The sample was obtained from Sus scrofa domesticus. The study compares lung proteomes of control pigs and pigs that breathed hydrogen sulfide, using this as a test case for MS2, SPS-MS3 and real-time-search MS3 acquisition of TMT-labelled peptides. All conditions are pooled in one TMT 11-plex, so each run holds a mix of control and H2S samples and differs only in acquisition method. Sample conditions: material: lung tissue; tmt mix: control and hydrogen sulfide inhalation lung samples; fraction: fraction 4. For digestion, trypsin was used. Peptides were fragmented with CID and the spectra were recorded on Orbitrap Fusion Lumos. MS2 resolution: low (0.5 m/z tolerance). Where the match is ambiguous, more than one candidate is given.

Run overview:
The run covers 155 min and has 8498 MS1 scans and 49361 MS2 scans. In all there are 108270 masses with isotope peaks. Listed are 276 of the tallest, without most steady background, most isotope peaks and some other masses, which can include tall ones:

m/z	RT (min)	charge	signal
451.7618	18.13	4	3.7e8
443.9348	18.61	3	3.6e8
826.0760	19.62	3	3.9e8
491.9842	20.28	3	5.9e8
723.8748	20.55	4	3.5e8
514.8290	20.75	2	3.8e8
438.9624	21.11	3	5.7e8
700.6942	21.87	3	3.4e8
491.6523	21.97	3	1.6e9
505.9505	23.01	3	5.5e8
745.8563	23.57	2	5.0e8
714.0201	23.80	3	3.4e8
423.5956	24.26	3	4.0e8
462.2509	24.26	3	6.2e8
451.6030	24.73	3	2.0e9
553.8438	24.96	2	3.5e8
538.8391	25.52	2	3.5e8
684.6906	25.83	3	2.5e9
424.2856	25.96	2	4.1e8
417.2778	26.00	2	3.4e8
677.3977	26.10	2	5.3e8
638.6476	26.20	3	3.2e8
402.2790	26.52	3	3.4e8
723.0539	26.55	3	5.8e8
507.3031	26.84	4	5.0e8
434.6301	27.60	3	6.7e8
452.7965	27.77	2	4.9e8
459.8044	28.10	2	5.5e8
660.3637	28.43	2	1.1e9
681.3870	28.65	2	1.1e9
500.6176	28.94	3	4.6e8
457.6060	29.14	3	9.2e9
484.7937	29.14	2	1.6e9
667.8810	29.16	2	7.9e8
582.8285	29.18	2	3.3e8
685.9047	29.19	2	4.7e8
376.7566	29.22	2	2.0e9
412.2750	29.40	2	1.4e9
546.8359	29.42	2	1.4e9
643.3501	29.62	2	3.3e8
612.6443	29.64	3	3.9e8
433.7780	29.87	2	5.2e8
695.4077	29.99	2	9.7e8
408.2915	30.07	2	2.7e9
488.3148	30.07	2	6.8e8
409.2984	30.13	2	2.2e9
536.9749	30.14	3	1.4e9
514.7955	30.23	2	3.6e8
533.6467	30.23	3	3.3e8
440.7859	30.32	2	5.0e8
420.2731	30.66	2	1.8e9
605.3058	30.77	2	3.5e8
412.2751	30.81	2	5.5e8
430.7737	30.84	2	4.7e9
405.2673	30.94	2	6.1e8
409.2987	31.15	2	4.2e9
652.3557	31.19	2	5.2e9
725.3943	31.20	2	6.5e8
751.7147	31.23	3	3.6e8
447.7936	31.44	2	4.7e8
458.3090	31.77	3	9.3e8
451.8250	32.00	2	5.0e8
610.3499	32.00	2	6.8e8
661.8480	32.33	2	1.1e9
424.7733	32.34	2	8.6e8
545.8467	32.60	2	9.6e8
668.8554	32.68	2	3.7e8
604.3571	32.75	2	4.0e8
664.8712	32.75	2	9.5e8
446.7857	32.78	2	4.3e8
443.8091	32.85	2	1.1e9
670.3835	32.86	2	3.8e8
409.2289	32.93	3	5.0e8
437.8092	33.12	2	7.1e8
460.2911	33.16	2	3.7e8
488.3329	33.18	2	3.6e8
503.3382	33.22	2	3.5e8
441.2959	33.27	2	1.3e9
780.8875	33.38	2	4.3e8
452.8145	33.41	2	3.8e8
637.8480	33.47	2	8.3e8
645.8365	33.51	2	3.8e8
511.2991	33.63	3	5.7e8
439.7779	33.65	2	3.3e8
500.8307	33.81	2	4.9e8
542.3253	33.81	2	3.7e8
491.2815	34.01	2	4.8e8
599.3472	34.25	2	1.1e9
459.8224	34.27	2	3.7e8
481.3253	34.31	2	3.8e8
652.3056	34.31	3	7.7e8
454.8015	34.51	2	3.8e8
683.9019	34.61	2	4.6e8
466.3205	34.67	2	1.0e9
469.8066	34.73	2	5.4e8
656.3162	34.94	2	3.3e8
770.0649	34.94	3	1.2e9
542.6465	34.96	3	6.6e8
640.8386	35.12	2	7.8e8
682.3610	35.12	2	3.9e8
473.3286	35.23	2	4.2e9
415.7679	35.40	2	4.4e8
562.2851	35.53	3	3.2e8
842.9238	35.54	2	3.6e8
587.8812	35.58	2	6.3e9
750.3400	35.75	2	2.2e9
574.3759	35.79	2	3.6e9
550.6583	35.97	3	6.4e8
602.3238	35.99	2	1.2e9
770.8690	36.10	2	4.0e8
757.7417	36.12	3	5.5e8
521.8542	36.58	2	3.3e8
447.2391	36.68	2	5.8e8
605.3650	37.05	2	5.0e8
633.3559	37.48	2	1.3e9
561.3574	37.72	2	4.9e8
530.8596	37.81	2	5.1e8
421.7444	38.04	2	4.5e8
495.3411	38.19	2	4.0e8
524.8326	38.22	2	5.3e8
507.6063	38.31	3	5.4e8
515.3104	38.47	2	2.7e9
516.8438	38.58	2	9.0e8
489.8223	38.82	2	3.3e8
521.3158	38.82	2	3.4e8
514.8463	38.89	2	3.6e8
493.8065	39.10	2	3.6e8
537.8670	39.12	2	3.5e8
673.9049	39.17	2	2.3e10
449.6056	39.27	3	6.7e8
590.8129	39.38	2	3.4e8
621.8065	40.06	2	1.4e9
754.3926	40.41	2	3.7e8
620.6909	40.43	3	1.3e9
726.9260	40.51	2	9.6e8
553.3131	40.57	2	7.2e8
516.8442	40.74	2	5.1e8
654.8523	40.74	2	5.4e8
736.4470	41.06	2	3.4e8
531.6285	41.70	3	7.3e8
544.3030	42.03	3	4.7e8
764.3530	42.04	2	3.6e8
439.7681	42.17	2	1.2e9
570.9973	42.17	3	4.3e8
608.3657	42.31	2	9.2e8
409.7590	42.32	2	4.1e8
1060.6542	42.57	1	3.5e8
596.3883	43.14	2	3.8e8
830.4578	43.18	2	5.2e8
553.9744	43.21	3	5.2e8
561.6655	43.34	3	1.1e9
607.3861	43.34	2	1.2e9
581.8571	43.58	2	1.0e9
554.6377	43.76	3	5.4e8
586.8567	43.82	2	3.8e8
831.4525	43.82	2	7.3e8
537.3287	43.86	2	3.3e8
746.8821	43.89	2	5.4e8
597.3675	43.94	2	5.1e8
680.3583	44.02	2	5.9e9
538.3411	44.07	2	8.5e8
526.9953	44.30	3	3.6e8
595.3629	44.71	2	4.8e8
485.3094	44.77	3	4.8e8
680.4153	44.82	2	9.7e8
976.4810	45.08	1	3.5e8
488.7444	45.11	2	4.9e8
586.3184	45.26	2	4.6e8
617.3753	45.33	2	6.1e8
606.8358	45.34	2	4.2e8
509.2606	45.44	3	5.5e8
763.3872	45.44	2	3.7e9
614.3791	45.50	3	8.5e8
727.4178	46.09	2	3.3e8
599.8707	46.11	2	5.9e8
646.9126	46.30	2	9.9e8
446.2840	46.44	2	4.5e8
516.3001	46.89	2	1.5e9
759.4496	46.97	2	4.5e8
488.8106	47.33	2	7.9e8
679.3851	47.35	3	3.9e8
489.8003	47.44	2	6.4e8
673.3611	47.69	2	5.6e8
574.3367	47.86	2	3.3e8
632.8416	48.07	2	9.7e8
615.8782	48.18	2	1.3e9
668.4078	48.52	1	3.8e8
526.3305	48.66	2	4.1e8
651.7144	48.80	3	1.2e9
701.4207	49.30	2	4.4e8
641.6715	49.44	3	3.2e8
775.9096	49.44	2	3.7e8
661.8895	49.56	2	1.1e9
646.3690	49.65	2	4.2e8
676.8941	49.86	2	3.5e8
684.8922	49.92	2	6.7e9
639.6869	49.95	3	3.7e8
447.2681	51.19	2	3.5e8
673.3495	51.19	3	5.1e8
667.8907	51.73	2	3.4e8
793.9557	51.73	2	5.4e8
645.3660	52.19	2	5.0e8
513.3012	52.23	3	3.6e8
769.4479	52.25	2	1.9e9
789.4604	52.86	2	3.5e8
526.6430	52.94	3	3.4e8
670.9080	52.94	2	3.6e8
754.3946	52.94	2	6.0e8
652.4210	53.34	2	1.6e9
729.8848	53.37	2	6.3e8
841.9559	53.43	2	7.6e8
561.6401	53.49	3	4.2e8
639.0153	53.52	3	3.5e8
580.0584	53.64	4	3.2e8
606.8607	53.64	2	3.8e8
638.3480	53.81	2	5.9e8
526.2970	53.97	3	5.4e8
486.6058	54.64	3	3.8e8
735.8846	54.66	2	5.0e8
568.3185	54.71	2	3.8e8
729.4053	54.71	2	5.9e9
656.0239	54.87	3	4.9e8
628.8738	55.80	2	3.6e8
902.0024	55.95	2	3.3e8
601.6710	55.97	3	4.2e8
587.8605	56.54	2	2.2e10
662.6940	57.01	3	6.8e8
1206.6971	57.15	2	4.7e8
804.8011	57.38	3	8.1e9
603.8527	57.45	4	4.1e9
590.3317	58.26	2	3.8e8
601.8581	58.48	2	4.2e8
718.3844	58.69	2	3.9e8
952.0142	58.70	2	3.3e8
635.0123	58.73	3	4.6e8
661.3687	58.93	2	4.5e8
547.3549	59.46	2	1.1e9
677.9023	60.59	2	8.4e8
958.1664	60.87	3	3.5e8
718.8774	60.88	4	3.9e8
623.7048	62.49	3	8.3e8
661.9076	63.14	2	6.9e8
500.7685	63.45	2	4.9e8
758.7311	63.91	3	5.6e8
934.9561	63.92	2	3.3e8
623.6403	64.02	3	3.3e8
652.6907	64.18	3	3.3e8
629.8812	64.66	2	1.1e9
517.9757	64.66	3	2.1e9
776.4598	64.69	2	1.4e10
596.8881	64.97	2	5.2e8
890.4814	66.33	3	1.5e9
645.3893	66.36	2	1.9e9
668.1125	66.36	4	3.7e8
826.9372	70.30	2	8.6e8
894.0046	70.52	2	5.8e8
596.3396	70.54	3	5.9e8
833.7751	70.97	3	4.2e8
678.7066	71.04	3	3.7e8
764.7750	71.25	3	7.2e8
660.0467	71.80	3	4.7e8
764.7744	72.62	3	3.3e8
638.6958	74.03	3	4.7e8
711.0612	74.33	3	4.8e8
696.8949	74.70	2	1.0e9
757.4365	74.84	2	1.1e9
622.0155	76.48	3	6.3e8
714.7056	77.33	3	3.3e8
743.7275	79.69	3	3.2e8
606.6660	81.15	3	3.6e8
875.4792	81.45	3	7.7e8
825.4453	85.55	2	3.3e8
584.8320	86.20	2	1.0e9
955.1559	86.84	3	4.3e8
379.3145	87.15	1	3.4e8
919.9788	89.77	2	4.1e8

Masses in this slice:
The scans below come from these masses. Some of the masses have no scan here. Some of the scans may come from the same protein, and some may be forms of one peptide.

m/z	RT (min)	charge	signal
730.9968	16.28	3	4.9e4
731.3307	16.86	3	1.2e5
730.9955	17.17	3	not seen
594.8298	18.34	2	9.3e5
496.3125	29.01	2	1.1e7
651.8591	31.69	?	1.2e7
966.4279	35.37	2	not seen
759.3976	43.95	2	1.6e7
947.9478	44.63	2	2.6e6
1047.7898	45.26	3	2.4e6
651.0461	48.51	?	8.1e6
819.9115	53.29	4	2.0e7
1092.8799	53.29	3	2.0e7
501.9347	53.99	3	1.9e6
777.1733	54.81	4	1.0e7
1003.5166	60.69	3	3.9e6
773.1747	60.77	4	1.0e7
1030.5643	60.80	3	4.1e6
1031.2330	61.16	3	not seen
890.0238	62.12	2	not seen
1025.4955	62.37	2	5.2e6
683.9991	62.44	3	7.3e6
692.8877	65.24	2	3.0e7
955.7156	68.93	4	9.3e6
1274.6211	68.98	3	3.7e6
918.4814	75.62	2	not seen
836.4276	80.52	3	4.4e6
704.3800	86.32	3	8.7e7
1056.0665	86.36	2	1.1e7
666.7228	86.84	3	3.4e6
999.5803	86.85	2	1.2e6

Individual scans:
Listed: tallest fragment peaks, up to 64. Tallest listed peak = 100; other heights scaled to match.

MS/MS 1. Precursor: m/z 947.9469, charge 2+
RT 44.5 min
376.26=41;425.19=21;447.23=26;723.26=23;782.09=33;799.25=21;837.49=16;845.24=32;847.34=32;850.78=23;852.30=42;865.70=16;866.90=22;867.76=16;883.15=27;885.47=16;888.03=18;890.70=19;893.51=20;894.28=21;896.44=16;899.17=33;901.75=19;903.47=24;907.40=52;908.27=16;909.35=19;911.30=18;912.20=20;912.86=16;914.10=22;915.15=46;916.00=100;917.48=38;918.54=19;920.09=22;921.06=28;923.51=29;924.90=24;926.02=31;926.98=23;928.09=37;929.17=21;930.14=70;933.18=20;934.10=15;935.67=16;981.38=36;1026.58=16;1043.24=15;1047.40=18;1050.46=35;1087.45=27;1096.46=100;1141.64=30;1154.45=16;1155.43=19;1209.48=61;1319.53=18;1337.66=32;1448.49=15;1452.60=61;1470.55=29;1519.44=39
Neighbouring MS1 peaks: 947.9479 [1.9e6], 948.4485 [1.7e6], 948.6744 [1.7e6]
Assignment: NSLQDQLDEEM[Oxidation]EAK[TMT6plex]
Probability: 99%
Protein: Myosin-11 (A0A480J705)
Peak identities: 1096.46 [y7]; 1209.48 [y8]; 1452.60 [y10]; 852.30 [y5]; 376.26 [y1]; 1519.44 [b13]; 981.38 [y6]; 1337.66 [y9]; 847.34 [y12^2]; 447.23 [y2]; 723.26 [y4]; 799.25 [b7]; 425.19 [b4-H2O]; 1155.43 [b10-NH3]; 1319.53 [b11 or y9-H2O]; 1154.45 [b10-H2O]; 1448.49 [b12]

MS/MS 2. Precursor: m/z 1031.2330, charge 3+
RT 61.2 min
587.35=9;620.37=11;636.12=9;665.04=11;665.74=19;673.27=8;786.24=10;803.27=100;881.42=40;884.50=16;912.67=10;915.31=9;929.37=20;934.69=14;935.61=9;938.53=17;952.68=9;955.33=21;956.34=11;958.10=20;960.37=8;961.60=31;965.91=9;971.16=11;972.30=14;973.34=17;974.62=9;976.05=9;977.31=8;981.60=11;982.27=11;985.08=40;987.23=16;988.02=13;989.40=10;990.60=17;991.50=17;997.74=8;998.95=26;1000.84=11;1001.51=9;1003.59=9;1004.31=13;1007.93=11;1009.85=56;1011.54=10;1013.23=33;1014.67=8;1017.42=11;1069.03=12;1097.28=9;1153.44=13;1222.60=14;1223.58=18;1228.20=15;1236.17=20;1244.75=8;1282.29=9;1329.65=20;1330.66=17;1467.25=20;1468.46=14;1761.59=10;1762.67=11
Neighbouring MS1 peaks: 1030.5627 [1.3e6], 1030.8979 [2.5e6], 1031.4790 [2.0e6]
Assignment: [TMT6plex]-AATEALGEK[TMT6plex]PPEN[Deamidated]TPVAGYDIMK[TMT6plex] selected as M+1
Probability: 40%
Not ruled out: [TMT6plex]-AATEALGEK[TMT6plex]PPENTPVAGYDIMK[TMT6plex] selected as M+2, probability 20%
A deamidated peptide is hard to tell from a heavier isotope of the unmodified one.
Protein: Myosin phosphatase Rho-interacting protein (MPRIP, A0A8D2A1B4), if the peptide is right
Peak identities for the first candidate: 881.42 [y14^2]; 955.33 [y6]; 1236.17 [b20^2 or y19-H2O^2]; 1329.65 [b9]; 1330.66 [b9 M+1]; 884.50 [b13^2]; 1222.60 [y9]; 972.30 [b8]; 1153.44 [y17^2]; 1069.03 [b17^2]; 620.37 [y3]; 956.34 [y6 M+1]; 786.24 [b6]; 1097.28 [b18^2]; 974.62 [b15-H2O^2]; 673.27 [b5]

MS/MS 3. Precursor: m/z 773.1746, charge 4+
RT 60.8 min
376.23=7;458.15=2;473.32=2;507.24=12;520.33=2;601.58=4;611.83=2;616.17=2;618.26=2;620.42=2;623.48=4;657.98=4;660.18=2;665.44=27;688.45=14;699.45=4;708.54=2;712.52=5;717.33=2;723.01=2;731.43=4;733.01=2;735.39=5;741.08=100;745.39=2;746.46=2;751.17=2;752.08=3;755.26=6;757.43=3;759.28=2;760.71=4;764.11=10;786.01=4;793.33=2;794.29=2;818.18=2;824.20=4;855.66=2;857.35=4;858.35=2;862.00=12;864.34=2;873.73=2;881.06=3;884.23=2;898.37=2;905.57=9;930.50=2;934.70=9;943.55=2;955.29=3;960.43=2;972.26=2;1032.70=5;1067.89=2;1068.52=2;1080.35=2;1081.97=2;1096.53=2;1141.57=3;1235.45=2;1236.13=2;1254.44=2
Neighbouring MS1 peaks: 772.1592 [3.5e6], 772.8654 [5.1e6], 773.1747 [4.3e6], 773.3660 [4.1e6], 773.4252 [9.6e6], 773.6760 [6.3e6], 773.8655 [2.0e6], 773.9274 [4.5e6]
Assignment: [TMT6plex]-AATEALGEK[TMT6plex]PPENTPVAGYDIMK[TMT6plex]
Probability: 99%
Protein: Myosin phosphatase Rho-interacting protein (MPRIP, A0A8D2A1B4)
Peak identities: 665.44 [b9^2]; 507.24 [y2]; 934.70 [b14^2]; 376.23 [y1]; 1032.70 [b16^2]; 735.39 [y4]; 881.06 [y14^2]; 620.42 [y3]; 611.83 [y9^2]; 717.33 [y4-H2O]; 1096.53 [b18^2]

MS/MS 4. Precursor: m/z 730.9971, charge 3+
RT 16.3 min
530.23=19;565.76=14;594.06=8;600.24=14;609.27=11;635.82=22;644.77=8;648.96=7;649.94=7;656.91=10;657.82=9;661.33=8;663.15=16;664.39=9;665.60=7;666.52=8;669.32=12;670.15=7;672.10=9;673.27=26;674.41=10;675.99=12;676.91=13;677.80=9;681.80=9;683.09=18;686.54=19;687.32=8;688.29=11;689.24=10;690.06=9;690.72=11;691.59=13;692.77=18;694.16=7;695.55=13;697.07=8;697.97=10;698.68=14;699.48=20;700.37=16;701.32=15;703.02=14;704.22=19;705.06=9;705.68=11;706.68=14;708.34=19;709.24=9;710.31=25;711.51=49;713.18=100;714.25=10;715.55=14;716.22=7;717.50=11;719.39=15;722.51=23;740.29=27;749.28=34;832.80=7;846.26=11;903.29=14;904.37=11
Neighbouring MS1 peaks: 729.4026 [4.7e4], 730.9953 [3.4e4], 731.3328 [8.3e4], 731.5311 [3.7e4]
Assignment: [TMT6plex]-AEHM[Oxidation]ETN[Deamidated]ASAGPSPSSDTR
Probability: 30%
Protein: Myosin phosphatase Rho-interacting protein (MPRIP, A0A8D2A1B4), if the peptide is right
Peak identities: 713.18 [b12-H2O^2 or b12-NH3^2]; 749.28 [y7]; 903.29 [y9]; 846.26 [y8]; 609.27 [b9^2]

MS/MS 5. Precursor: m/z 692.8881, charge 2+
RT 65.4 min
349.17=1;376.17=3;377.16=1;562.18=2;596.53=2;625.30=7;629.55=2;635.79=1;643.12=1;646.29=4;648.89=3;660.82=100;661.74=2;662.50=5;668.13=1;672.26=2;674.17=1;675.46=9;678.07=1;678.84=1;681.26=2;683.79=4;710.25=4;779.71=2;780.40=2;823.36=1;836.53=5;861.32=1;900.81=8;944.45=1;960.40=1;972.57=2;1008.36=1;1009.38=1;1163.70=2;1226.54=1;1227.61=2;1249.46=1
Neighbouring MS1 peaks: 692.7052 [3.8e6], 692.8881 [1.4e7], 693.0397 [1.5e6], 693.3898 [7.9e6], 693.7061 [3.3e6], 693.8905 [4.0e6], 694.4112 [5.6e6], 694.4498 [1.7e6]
Assignment: [TMT6plex]-FM[Oxidation]ADLWK[TMT6plex]
Probability: 90%
Protein: Myosin-11 (A0A480J705)
Peak identities: 675.46 [y3]; 710.25 [b4]; 683.79 [precursor-H2O^2]; 376.17 [y1]

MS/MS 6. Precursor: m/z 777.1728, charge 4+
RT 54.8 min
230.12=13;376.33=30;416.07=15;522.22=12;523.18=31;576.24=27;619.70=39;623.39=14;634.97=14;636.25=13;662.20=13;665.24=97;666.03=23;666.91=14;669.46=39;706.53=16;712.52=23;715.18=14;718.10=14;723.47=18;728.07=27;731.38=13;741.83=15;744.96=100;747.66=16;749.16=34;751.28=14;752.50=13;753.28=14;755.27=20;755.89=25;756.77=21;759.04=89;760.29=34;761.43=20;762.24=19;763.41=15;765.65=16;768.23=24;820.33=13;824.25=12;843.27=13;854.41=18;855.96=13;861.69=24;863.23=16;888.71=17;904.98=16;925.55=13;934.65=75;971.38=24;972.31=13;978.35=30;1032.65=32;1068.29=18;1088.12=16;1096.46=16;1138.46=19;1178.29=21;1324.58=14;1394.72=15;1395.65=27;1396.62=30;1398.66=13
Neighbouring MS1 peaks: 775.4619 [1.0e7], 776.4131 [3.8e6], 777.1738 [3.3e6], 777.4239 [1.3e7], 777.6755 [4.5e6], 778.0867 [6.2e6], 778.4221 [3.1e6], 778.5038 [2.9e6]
Relative to scan 3, this peptide measures about 15.99 Da heavier. Recurring here: scan 3's b9^2, b14^2, b16^2 and b18^2. Shifted by that mass, divided by the ion's charge: scan 3's y2 to 523.18, y3 to 636.25, y4 to 751.28, y9^2 to 619.70.
Assignment: [TMT6plex]-AATEALGEK[TMT6plex]PPENTPVAGYDIM[Oxidation]K[TMT6plex]
Probability: 99%
Protein: Myosin phosphatase Rho-interacting protein (MPRIP, A0A8D2A1B4)
Peak identities: 665.24 [b9^2]; 934.65 [b14^2]; 619.70 [y9^2]; 1032.65 [b16^2]; 523.18 [y2]; 376.33 [y1 or y4^2]; 971.38 [y6]; 1178.29 [b19^2]; 755.27 [y16^3]; 1068.29 [b17^2]; 1096.46 [b18^2]; 751.28 [y4]; 925.55 [b14-H2O^2]; 636.25 [y3]; 843.27 [b7]

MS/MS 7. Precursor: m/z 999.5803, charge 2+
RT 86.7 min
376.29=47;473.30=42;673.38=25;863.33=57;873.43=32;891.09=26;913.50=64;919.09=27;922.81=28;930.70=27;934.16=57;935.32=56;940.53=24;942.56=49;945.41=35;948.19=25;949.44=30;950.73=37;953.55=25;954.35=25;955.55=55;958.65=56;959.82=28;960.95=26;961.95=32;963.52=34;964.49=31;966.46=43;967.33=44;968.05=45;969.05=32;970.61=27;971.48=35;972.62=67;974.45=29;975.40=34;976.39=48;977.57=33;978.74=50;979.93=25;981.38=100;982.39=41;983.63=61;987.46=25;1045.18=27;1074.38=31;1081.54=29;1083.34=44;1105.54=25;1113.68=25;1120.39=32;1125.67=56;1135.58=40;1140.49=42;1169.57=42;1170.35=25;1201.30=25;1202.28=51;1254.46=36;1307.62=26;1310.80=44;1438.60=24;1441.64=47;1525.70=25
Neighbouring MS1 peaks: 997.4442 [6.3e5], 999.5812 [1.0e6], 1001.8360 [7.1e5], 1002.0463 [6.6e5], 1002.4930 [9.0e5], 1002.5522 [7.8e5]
Assignment: [TMT6plex]-LIYEDYVSILSPK[TMT6plex]
Probability: 99%
Protein: Regulator of G protein signaling 19 (RGS19, A0A8D0TC86)
Peak identities: 972.62 [y7]; 863.33 [b5]; 1125.67 [b7]; 376.29 [y1]; 473.30 [y2]; 1135.58 [y8]; 873.43 [y6]; 1307.62 [b9-H2O]; 1525.70 [b11 or y11-NH3]; 673.38 [y4]

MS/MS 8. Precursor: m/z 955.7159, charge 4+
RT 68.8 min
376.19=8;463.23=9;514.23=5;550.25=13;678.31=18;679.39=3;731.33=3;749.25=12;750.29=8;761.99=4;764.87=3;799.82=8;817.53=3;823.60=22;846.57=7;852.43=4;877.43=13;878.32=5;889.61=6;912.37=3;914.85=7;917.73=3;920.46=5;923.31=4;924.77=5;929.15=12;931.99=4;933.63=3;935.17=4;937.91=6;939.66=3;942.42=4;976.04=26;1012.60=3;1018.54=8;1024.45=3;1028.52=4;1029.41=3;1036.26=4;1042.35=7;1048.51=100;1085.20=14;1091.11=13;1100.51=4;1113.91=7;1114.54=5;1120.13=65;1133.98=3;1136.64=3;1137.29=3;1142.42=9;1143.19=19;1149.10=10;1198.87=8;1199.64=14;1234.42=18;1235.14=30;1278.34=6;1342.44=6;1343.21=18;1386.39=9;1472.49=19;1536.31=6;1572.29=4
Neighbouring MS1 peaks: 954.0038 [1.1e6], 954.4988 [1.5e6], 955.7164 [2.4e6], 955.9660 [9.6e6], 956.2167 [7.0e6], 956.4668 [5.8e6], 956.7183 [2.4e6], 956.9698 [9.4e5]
Assignment: [TMT6plex]-LAEEEDLFGSAHPEEGDLDLASESTAQAQSSK[TMT6plex]
Probability: 99%
Protein: Scaffold attachment factor B2 (SAFB2, A0A5G2RHL1)
Peak identities: 1472.49 [b26^2]; 678.31 [y4]; 1234.42 [b21^2]; 1085.20 [b18^2]; 550.25 [y3]; 877.43 [y6]; 749.25 [y5]; 463.23 [y2]; 1386.39 [b24^2]; 1142.42 [b19^2]; 1198.87 [b20^2]; 376.19 [y1]; 1536.31 [b27^2]; 878.32 [y6 M+1]; 1028.52 [b17^2]; 942.42 [b15^2]; 679.39 [y4 M+1]; 731.33 [y5-H2O]; 764.87 [b12^2]; 1024.45 [y18-H2O^2]; 1136.64 [y9]

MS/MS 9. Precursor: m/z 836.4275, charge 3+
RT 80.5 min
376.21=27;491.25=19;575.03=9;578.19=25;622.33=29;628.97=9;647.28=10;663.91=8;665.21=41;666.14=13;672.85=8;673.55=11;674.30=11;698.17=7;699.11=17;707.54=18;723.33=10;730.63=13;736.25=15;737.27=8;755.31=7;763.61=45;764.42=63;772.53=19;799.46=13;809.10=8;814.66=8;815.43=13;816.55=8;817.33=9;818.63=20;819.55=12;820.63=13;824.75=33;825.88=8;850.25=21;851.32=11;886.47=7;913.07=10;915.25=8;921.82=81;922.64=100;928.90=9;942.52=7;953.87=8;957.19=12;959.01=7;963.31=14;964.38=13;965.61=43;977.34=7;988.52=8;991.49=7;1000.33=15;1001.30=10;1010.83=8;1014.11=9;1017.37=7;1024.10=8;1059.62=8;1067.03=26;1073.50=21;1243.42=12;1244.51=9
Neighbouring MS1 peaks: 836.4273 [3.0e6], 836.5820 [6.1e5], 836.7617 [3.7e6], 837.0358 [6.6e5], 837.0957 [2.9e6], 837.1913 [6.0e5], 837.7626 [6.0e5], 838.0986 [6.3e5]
Assignment: [TMT6plex]-N[Deamidated]MDPLNDNVTSLLNASSDK[TMT6plex]
Probability: 70%
Not ruled out: [TMT6plex]-NMDPLN[Deamidated]DNVTSLLNASSDK[TMT6plex], probability 20%; [TMT6plex]-NMDPLNDN[Deamidated]VTSLLNASSDK[TMT6plex], probability 5%
These differ only in where the modification sits.
Protein: Myosin-11 (A0A480J705)
Peak identities for the first candidate: 921.82 [b15^2]; 763.61 [b12-H2O^2]; 965.61 [b16^2]; 665.21 [y4]; 622.33 [b9^2]; 376.21 [y1]; 578.19 [y3]; 850.25 [y6]; 491.25 [y2]; 736.25 [y5]; 963.31 [y7]; 666.14 [y4 M+1]; 1243.42 [b9]; 851.32 [y6 M+1]; 647.28 [y4-H2O]; 1244.51 [b9 M+1]; 737.27 [y5 M+1]; 663.91 [b10-H2O^2]; 915.25 [b6]; 672.85 [b10^2]; 959.01 [y16^2]; 886.47 [b14^2]

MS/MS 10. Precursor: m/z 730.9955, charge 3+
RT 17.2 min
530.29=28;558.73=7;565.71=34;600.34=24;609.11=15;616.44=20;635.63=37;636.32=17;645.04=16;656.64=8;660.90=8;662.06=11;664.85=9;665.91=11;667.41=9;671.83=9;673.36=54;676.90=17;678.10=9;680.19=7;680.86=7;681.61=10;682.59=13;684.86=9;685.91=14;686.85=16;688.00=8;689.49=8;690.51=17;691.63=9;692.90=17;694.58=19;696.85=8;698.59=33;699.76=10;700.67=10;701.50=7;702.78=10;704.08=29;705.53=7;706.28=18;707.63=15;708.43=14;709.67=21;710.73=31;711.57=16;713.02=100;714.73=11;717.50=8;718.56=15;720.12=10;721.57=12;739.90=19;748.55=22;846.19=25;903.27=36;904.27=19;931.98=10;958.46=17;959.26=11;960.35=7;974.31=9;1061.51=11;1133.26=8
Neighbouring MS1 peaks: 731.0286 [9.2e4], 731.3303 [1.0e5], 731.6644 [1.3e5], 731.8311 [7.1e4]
Assignment: [TMT6plex]-AEHM[Oxidation]ETN[Deamidated]ASAGPSPSSDTR
Probability: 90%
Protein: Myosin phosphatase Rho-interacting protein (MPRIP, A0A8D2A1B4)
Peak identities: 673.36 [b11^2]; 635.63 [b10-H2O^2]; 903.27 [y9]; 565.71 [b8^2]; 530.29 [b7^2]; 846.19 [y8]; 904.27 [y9 M+1]; 958.46 [b17^2]; 609.11 [b9^2]; 1061.51 [y11]; 662.06 [y6]; 974.31 [y10]

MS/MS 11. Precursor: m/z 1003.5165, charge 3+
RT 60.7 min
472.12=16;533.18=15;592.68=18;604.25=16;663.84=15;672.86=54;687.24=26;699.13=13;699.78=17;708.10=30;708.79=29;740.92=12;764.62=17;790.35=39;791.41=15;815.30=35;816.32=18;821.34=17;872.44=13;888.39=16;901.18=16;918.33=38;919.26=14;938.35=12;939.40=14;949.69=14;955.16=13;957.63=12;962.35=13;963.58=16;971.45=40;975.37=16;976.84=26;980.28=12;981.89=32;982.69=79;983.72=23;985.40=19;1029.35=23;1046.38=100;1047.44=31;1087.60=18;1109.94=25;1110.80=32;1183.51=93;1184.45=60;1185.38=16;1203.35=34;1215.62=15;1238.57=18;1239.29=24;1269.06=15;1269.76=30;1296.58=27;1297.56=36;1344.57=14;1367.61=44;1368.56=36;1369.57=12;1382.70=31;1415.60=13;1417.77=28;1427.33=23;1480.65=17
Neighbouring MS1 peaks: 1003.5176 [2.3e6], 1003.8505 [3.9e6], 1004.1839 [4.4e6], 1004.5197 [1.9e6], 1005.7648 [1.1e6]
Assignment: [TMT6plex]-LESQQGQSQEALLALHQQWAGTEAR
Probability: 99%
Protein: Myosin phosphatase Rho-interacting protein (MPRIP, A0A8D2A1B4)
Peak identities: 1046.38 [y9]; 1183.51 [y10]; 1184.45 [y10 M+1]; 672.86 [b10^2]; 1367.61 [y12]; 790.35 [y7]; 918.33 [y8]; 1368.56 [y12 M+1]; 815.30 [b5]; 1203.35 [b19^2]; 981.89 [b16^2]; 1047.44 [y9 M+1]; 1417.77 [b24^2]; 1296.58 [y11]; 687.24 [b4]; 1109.94 [b18^2]; 1029.35 [y9-NH3]; 1238.57 [b20^2]; 1087.60 [b8]; 816.32 [b5 M+1]; 1480.65 [y13]; 821.34 [b13^2]; 604.25 [y6]; 472.12 [b2]; 888.39 [y16-H2O^2]; 1269.06 [y23^2]; 1215.62 [b9]; 533.18 [y5]; 791.41 [y7 M+1]; 1344.57 [b10]; 919.26 [y8 M+1]; 1415.60 [b11]; 872.44 [b6]; 740.92 [y13^2]

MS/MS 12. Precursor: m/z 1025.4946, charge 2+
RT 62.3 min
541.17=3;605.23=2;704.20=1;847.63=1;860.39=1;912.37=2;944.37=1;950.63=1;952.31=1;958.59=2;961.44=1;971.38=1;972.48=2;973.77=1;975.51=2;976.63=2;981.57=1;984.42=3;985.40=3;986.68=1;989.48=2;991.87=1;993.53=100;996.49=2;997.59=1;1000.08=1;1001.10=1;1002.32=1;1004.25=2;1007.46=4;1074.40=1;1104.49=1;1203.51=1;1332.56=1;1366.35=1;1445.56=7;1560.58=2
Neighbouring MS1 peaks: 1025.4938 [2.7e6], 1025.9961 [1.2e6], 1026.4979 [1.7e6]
Assignment: [TMT6plex]-M[Oxidation]LDLEEQLEEEEAAR
Probability: 90%
Protein: Myosin-11 (A0A480J705)
Peak identities: 1445.56 [y12]; 704.20 [y6]; 1104.49 [b7]

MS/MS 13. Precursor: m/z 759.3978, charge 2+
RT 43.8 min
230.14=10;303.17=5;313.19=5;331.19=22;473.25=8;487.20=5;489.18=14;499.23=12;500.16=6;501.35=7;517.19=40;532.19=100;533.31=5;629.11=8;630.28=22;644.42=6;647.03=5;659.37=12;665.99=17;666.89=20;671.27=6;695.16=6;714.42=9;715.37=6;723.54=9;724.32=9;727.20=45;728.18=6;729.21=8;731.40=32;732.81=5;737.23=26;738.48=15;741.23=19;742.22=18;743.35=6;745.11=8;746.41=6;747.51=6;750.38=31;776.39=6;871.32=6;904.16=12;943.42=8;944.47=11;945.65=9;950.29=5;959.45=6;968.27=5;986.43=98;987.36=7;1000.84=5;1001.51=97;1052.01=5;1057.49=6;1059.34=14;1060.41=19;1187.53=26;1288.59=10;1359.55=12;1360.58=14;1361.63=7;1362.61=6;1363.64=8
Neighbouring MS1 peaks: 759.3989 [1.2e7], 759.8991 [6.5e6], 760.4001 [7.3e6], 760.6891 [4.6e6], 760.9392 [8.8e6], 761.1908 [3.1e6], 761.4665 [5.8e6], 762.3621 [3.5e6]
Assignment: [TMT6plex]-TWPGTVDAGTAGR
Probability: 99%
Protein: Scaffold attachment factor B2 (SAFB2, A0A5G2RHL1)
Peak identities: 532.19 [y6]; 986.43 [b7]; 1001.51 [y11]; 517.19 [b2]; 750.38 [precursor-H2O^2]; 1187.53 [y12]; 331.19 [b1]; 630.28 [y7-NH3]; 489.18 [a2]; 499.23 [b2-H2O]; 729.21 [y8-NH3]; 987.36 [b7 M+1]; 501.35 [y11^2]; 871.32 [b6]; 746.41 [y8]; 671.27 [b4]; 1057.49 [b8]; 533.31 [y6 M+1]

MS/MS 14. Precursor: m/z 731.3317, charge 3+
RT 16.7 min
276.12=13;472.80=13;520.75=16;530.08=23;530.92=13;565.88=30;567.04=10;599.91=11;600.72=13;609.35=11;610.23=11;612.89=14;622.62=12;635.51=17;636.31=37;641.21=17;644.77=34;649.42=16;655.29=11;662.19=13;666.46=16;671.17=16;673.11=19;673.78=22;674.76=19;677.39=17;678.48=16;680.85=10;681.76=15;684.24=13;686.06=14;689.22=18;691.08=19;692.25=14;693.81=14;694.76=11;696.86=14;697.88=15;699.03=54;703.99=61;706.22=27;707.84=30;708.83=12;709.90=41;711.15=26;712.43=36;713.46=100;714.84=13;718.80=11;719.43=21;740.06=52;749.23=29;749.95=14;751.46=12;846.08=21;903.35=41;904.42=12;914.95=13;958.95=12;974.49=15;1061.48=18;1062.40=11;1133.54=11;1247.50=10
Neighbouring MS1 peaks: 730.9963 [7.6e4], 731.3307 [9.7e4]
Assignment: [TMT6plex]-AEHM[Oxidation]ETN[Deamidated]ASAGPSPSSDTR selected as M+1
Probability: 90%
Protein: Myosin phosphatase Rho-interacting protein (MPRIP, A0A8D2A1B4)
Peak identities: 903.35 [y9]; 644.77 [b10^2]; 565.88 [b8^2]; 749.23 [y7]; 1061.48 [y11]; 974.49 [y10]; 472.80 [b6^2]; 662.19 [y6]; 276.12 [y2]; 904.42 [y9 M+1]; 1062.40 [y11 M+1]; 609.35 [b9^2]; 1247.50 [y13]

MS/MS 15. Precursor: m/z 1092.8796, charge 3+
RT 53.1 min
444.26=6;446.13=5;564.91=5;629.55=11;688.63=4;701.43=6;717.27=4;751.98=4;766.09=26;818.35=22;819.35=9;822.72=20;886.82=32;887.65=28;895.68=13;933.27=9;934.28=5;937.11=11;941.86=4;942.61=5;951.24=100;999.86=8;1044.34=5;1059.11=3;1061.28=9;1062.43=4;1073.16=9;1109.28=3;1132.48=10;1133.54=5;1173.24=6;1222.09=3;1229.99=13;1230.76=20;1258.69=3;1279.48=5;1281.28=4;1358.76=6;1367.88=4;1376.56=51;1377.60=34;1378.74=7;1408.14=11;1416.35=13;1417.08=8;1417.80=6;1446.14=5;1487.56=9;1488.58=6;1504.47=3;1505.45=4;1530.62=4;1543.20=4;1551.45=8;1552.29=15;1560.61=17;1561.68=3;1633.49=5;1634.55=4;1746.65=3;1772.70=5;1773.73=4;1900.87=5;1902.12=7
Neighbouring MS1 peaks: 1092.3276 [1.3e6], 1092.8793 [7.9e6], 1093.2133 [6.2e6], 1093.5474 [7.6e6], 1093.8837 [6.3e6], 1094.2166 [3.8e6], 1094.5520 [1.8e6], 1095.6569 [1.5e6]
Assignment: [TMT6plex]-SEPVK[TMT6plex]EEGSELEQPFAQDTSSVGPDR
Probability: 99%
Protein: Scaffold attachment factor B2 (SAFB2, A0A5G2RHL1)
Peak identities: 951.24 [b13^2]; 1376.56 [y13]; 1377.60 [y13 M+1]; 886.82 [b12^2]; 766.09 [b10^2]; 818.35 [y8]; 822.72 [b11^2]; 1416.35 [y24^2]; 1229.99 [b18^2]; 629.55 [b7^2]; 1408.14 [b22-H2O^2]; 1132.48 [y11]; 1487.56 [y14-NH3]; 1061.28 [y10]; 1073.16 [b15^2]; 819.35 [y8 M+1]; 933.27 [y9]; 1551.45 [b25^2]; 1417.08 [b22^2]; 1488.58 [y14-NH3 M+1]; 701.43 [b9^2]; 444.26 [y4]; 564.91 [b6^2]; 1044.34 [y10-NH3]; 1900.87 [b13]; 446.13 [b2]; 934.28 [y9 M+1]; 1279.48 [y12]; 1133.54 [y11 M+1]; 1446.14 [b23^2]; 717.27 [y7]; 688.63 [y13^2]; 1062.43 [y10 M+1]; 1530.62 [b10]; 1746.65 [y16]

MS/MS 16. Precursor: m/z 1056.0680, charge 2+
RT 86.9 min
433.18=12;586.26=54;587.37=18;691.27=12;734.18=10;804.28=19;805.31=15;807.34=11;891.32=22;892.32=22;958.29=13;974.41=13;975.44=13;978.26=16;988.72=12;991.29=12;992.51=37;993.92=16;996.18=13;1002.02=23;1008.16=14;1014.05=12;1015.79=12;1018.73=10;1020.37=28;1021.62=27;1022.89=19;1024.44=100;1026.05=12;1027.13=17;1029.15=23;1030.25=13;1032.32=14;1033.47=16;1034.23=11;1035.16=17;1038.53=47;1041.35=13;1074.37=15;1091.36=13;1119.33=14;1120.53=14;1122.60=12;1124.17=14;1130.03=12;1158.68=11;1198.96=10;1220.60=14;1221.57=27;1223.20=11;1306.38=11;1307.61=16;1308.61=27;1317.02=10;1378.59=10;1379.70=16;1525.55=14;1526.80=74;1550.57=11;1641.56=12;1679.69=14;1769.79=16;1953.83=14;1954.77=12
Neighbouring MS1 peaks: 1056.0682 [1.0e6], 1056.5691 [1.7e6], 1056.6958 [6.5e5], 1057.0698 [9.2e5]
Assignment: [TMT6plex]-LQDFASTVESLEEGK[TMT6plex]
Probability: 99%
Protein: Myosin-11 (A0A480J705)
Peak identities: 586.26 [b3]; 992.51 [b7]; 1020.37 [y7]; 891.32 [y6 or b6]; 804.28 [y5 or b5]; 587.37 [b3 M+1]; 1307.61 [y10 or b10]; 1074.37 [b8-NH3]; 1525.55 [y12]; 1119.33 [y8]; 1220.60 [y9]; 975.44 [b7-NH3]; 1091.36 [b8]; 974.41 [b7-H2O]; 433.18 [y2]; 691.27 [y4]; 1378.59 [y11]

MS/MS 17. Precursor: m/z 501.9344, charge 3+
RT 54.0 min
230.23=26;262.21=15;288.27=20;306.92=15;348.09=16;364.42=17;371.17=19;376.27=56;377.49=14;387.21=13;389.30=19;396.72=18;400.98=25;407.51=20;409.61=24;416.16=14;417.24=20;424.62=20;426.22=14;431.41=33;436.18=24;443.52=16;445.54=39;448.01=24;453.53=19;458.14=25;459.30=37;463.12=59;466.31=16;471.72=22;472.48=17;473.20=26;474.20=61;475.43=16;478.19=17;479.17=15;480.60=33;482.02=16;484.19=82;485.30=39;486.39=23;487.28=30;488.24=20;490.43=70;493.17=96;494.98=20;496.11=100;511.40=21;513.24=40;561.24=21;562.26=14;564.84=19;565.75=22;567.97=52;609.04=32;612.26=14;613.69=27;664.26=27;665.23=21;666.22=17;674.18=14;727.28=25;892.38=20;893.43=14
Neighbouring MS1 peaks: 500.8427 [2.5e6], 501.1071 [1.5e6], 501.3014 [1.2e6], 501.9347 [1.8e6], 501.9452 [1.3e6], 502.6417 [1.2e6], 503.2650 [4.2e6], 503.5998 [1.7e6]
Assignment: [TMT6plex]-TFWLDVSHNR
Probability: 90%
Protein: Insulin-like growth factor-binding protein complex acid labile subunit (A0A4X1VZ10)
Peak identities: 513.24 [y4]; 487.28 [b6-H2O^2]; 664.26 [b3]; 727.28 [y6]; 892.38 [b5]; 364.42 [y6^2]; 478.19 [b2]; 306.92 [y5^2]; 893.43 [b5 M+1]; 426.22 [y3]; 612.26 [y5]

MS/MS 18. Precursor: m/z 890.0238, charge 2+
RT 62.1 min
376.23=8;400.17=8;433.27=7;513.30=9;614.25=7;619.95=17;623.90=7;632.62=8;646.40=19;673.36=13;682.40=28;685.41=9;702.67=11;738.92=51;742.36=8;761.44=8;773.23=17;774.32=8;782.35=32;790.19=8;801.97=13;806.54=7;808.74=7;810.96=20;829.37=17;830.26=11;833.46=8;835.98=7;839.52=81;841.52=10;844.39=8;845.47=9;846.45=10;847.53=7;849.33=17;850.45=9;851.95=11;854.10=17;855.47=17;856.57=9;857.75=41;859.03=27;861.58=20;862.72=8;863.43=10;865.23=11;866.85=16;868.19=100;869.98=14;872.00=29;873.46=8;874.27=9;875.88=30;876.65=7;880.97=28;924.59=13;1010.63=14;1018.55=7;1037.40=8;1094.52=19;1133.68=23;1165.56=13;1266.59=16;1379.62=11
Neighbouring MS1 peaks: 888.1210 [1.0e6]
Assignment: [TMT6plex]-AVLTAGLYDNVGK[TMT6plex]
Probability: 99%
Protein: ATP-dependent RNA helicase DHX29 (DHX29, A0A0B8S093)
Peak identities: 880.97 [precursor-H2O^2]; 1133.68 [b9]; 646.40 [y4]; 1094.52 [y8]; 855.47 [b7]; 1266.59 [y10]; 1165.56 [y9]; 1379.62 [y11]; 685.41 [b5]; 513.30 [b3]; 856.57 [b7 M+1]; 1037.40 [y7]; 742.36 [b6]; 376.23 [y1]; 761.44 [y5]; 400.17 [b2]; 1018.55 [b8]; 433.27 [y2]; 614.25 [b4]

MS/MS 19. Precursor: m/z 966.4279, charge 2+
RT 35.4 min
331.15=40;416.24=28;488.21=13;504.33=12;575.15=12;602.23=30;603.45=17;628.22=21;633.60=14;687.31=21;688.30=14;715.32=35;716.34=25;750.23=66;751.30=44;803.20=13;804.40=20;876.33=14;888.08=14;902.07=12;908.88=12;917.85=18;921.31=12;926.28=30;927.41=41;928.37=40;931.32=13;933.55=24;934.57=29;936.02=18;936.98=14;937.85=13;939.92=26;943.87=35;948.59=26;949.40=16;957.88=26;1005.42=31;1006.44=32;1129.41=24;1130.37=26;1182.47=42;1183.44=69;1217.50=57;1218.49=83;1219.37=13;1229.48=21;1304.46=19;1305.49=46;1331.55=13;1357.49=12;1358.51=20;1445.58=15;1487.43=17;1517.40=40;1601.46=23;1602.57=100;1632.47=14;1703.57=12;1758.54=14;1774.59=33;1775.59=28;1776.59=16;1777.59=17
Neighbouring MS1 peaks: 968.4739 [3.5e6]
Assignment: [TMT6plex]-AC[Carbamidomethyl]SSDSYEVEEDGVR
Probability: 90%
Protein: Receptor protein-tyrosine kinase (EGFR, A0A5G2QBP1)
Peak identities: 750.23 [b5]; 1182.47 [y10]; 331.15 [y3]; 1129.41 [b8]; 1601.46 [b12]; 687.31 [y6-NH3]; 803.20 [y7]; 1357.49 [b10]; 575.15 [y5]

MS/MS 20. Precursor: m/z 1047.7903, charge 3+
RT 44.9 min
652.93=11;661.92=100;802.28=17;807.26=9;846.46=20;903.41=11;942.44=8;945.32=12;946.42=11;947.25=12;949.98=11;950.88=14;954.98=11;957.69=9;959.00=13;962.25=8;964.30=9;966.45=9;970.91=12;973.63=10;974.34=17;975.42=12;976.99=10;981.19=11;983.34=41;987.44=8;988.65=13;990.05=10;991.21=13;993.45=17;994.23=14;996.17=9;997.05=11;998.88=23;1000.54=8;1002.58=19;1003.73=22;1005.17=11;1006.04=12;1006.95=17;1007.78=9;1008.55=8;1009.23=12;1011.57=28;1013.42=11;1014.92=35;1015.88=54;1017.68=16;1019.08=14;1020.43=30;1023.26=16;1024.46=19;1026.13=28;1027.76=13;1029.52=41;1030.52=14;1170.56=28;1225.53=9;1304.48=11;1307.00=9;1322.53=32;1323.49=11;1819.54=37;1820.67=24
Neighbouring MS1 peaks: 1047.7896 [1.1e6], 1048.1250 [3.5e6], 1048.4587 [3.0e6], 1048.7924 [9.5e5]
Assignment: [TMT6plex]-WENEEEEEEEEQPPPQTPASGEEGR
Probability: 60%
Protein: Voltage-gated hydrogen channel 1 (HVCN1, A0A8D2ACN5), if the peptide is right
Peak identities: 661.92 [y13^2]; 1819.54 [b12]; 1322.53 [y13]; 1170.56 [b17^2]; 1820.67 [b12 M+1]; 802.28 [y8]; 959.00 [b13^2]; 1323.49 [y13 M+1]; 949.98 [b13-H2O^2]; 1304.48 [b8]; 903.41 [y9]; 652.93 [y13-H2O^2 or b8^2]; 1013.42 [y10-H2O]; 1225.53 [y12]

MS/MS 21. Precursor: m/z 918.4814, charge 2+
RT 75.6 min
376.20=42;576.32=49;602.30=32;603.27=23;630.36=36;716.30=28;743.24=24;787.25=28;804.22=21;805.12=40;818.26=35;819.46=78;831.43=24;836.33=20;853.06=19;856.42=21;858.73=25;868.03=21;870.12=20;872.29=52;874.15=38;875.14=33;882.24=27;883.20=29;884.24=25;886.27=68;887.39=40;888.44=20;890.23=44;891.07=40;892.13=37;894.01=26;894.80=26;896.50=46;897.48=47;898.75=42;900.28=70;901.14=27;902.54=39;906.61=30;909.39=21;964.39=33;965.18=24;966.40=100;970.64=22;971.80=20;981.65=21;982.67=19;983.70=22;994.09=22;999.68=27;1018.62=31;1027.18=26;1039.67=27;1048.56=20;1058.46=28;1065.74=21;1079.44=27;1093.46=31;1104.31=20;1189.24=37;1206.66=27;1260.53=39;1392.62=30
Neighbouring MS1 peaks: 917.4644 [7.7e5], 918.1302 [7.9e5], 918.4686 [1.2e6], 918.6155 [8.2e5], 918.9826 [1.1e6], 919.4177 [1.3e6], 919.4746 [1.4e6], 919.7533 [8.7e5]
Assignment: [TMT6plex]-DVWLEWSDAEK[TMT6plex]
Probability: 99%
Protein: ATP-dependent RNA helicase DHX29 (DHX29, A0A0B8S093)
Peak identities: 872.29 [b5]; 576.32 [y3]; 376.20 [y1]; 1260.53 [b8]; 630.36 [b3]; 964.39 [y6]; 602.30 [a3]; 1093.46 [y7]; 1392.62 [y9]; 1058.46 [b6]; 1206.66 [y8]; 743.24 [b4]; 909.39 [precursor-H2O^2]

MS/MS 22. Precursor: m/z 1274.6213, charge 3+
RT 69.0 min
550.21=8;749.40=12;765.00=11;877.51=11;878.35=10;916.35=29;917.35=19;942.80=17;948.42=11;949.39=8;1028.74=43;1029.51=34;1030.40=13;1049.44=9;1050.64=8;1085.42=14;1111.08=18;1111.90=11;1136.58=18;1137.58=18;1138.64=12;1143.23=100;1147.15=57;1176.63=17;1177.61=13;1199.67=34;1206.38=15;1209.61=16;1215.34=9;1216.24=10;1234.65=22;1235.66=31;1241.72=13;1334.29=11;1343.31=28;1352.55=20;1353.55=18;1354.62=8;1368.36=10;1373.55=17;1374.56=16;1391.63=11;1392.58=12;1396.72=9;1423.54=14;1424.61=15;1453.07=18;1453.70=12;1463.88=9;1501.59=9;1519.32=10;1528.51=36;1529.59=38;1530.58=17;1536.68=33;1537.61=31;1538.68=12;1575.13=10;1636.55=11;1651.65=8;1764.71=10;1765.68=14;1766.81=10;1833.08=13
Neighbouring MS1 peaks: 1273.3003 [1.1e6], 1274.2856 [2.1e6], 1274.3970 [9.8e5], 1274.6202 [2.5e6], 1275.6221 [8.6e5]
Assignment: [TMT6plex]-LAEEEDLFGSAHPEEGDLDLASESTAQAQSSK[TMT6plex] selected as M+2
Probability: 55%
Not ruled out: [TMT6plex]-LAEEEDLFGSAHPEEGDLDLASESTAQ[Deamidated]AQSSK[TMT6plex] selected as M+1, probability 40%
A deamidated peptide is hard to tell from a heavier isotope of the unmodified one.
Protein: Scaffold attachment factor B2 (SAFB2, A0A5G2RHL1)
Peak identities for the first candidate: 1028.74 [b17^2]; 1529.59 [b12 M+1]; 1528.51 [b12]; 1536.68 [y13]; 1537.61 [y13 M+1]; 916.35 [b6]; 1234.65 [b21^2]; 1352.55 [y11]; 917.35 [b6 M+1]; 1136.58 [y9]; 1137.58 [y20-H2O^2]; 1353.55 [y11 M+1]; 1453.07 [y26^2]; 1373.55 [b11-H2O]; 1176.63 [b8]; 1374.56 [b11-H2O M+1]; 1424.61 [y12 M+1]; 1085.42 [b18^2]; 1423.54 [y12]; 1241.72 [y22-H2O^2]; 1177.61 [b8 M+1]; 749.40 [y5]; 765.00 [b12^2]; 877.51 [y6]; 948.42 [y7]; 1391.63 [b11]; 1764.71 [y15]; 1575.13 [y28^2]; 1049.44 [y8]; 550.21 [y3]; 1651.65 [y14]; 949.39 [y7 M+1]

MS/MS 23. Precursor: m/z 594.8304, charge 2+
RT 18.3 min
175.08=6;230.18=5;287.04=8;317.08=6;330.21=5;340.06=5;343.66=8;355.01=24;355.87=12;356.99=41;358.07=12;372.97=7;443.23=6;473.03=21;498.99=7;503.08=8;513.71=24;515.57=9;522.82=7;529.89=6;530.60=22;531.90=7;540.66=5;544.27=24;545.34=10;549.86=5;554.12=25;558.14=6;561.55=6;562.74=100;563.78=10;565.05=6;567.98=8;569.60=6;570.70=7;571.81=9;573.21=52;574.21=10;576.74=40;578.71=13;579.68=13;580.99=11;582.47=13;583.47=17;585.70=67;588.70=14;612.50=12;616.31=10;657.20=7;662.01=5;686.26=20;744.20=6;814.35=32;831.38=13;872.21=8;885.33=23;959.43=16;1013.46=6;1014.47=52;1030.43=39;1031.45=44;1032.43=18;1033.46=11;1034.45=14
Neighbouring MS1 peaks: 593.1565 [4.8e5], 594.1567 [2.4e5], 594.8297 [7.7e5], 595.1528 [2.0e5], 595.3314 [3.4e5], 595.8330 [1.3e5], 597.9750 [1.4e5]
Assignment: [TMT6plex]-SQQLQAER
Probability: 90%
Protein: Myosin-11 (A0A480J705)
Peak identities: 585.70 [precursor-H2O^2]; 573.21 [b3]; 1014.47 [b7]; 814.35 [b5]; 885.33 [b6]; 686.26 [b4]; 574.21 [b3 M+1]; 616.31 [y5]; 503.08 [y4]; 287.04 [y2-NH3]; 317.08 [b1]; 744.20 [y6]; 175.08 [y1]

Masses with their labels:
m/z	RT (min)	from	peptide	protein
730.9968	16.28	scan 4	[TMT6plex]-AEHM[Oxidation]ETN[Deamidated]ASAGPSPSSDTR (only a guess)	MPRIP, if the peptide is right
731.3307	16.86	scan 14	[TMT6plex]-AEHM[Oxidation]ETN[Deamidated]ASAGPSPSSDTR selected as M+1	MPRIP
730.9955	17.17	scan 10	[TMT6plex]-AEHM[Oxidation]ETN[Deamidated]ASAGPSPSSDTR	MPRIP
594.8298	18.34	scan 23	[TMT6plex]-SQQLQAER	Myosin-11 (A0A480J705)
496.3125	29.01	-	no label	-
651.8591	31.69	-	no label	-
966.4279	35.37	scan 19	[TMT6plex]-AC[Carbamidomethyl]SSDSYEVEEDGVR	EGFR
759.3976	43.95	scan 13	[TMT6plex]-TWPGTVDAGTAGR	SAFB2
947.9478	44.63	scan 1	NSLQDQLDEEM[Oxidation]EAK[TMT6plex]	Myosin-11 (A0A480J705)
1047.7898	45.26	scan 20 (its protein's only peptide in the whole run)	[TMT6plex]-WENEEEEEEEEQPPPQTPASGEEGR (uncertain)	HVCN1, if the peptide is right (rests on one peptide)
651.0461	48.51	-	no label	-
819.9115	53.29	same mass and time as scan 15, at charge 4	[TMT6plex]-SEPVK[TMT6plex]EEGSELEQPFAQDTSSVGPDR	SAFB2
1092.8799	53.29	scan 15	[TMT6plex]-SEPVK[TMT6plex]EEGSELEQPFAQDTSSVGPDR	SAFB2
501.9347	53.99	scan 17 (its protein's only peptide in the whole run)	[TMT6plex]-TFWLDVSHNR	Insulin-like growth factor-binding protein complex acid labile subunit (A0A4X1VZ10) (rests on one peptide)
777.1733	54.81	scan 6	[TMT6plex]-AATEALGEK[TMT6plex]PPENTPVAGYDIM[Oxidation]K[TMT6plex]	MPRIP
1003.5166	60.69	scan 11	[TMT6plex]-LESQQGQSQEALLALHQQWAGTEAR	MPRIP
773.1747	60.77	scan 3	[TMT6plex]-AATEALGEK[TMT6plex]PPENTPVAGYDIMK[TMT6plex]	MPRIP
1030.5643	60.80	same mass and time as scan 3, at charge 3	[TMT6plex]-AATEALGEK[TMT6plex]PPENTPVAGYDIMK[TMT6plex]	MPRIP
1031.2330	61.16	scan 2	[TMT6plex]-AATEALGEK[TMT6plex]PPEN[Deamidated]TPVAGYDIMK[TMT6plex] selected as M+1 (only a guess)	MPRIP, if the peptide is right
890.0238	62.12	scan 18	[TMT6plex]-AVLTAGLYDNVGK[TMT6plex]	DHX29
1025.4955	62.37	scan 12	[TMT6plex]-M[Oxidation]LDLEEQLEEEEAAR	Myosin-11 (A0A480J705)
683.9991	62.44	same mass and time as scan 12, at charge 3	[TMT6plex]-M[Oxidation]LDLEEQLEEEEAAR	Myosin-11 (A0A480J705)
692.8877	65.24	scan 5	[TMT6plex]-FM[Oxidation]ADLWK[TMT6plex]	Myosin-11 (A0A480J705)
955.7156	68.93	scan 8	[TMT6plex]-LAEEEDLFGSAHPEEGDLDLASESTAQAQSSK[TMT6plex]	SAFB2
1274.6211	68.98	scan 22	[TMT6plex]-LAEEEDLFGSAHPEEGDLDLASESTAQAQSSK[TMT6plex] selected as M+2 (uncertain)	SAFB2
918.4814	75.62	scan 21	[TMT6plex]-DVWLEWSDAEK[TMT6plex]	DHX29
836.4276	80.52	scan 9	[TMT6plex]-N[Deamidated]MDPLNDNVTSLLNASSDK[TMT6plex] (site uncertain)	Myosin-11 (A0A480J705)
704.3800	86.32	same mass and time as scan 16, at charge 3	[TMT6plex]-LQDFASTVESLEEGK[TMT6plex]	Myosin-11 (A0A480J705)
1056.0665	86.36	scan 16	[TMT6plex]-LQDFASTVESLEEGK[TMT6plex]	Myosin-11 (A0A480J705)
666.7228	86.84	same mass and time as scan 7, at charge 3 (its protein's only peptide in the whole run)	[TMT6plex]-LIYEDYVSILSPK[TMT6plex]	RGS19 (rests on one peptide)
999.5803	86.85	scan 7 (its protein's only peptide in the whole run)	[TMT6plex]-LIYEDYVSILSPK[TMT6plex]	RGS19 (rests on one peptide)

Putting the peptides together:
- Scans 1, 5, 9, 12, 16 and 23: 6 peptides of Myosin-11 (A0A480J705). These scans cover residues 588-613, 931-938, 945-959, 1339-1352 and 1373-1387 of its 1965 residues.
- Scans 3, 6, 10, 11 and 14: 3 peptides of Myosin phosphatase Rho-interacting protein (MPRIP, A0A8D2A1B4). These scans cover residues 425-443, 1359-1383 and 2288-2310 of its 2358 residues. Scans 2 and 4 may belong here too.
- Scans 8, 13, 15 and 22: 3 peptides of Scaffold attachment factor B2 (SAFB2, A0A5G2RHL1). These scans cover residues 227-252, 254-285 and 862-874 of its 976 residues.
- Scans 18 and 21: 2 peptides of ATP-dependent RNA helicase DHX29 (DHX29, A0A0B8S093). These scans cover residues 460-470 and 1214-1226 of its 1366 residues.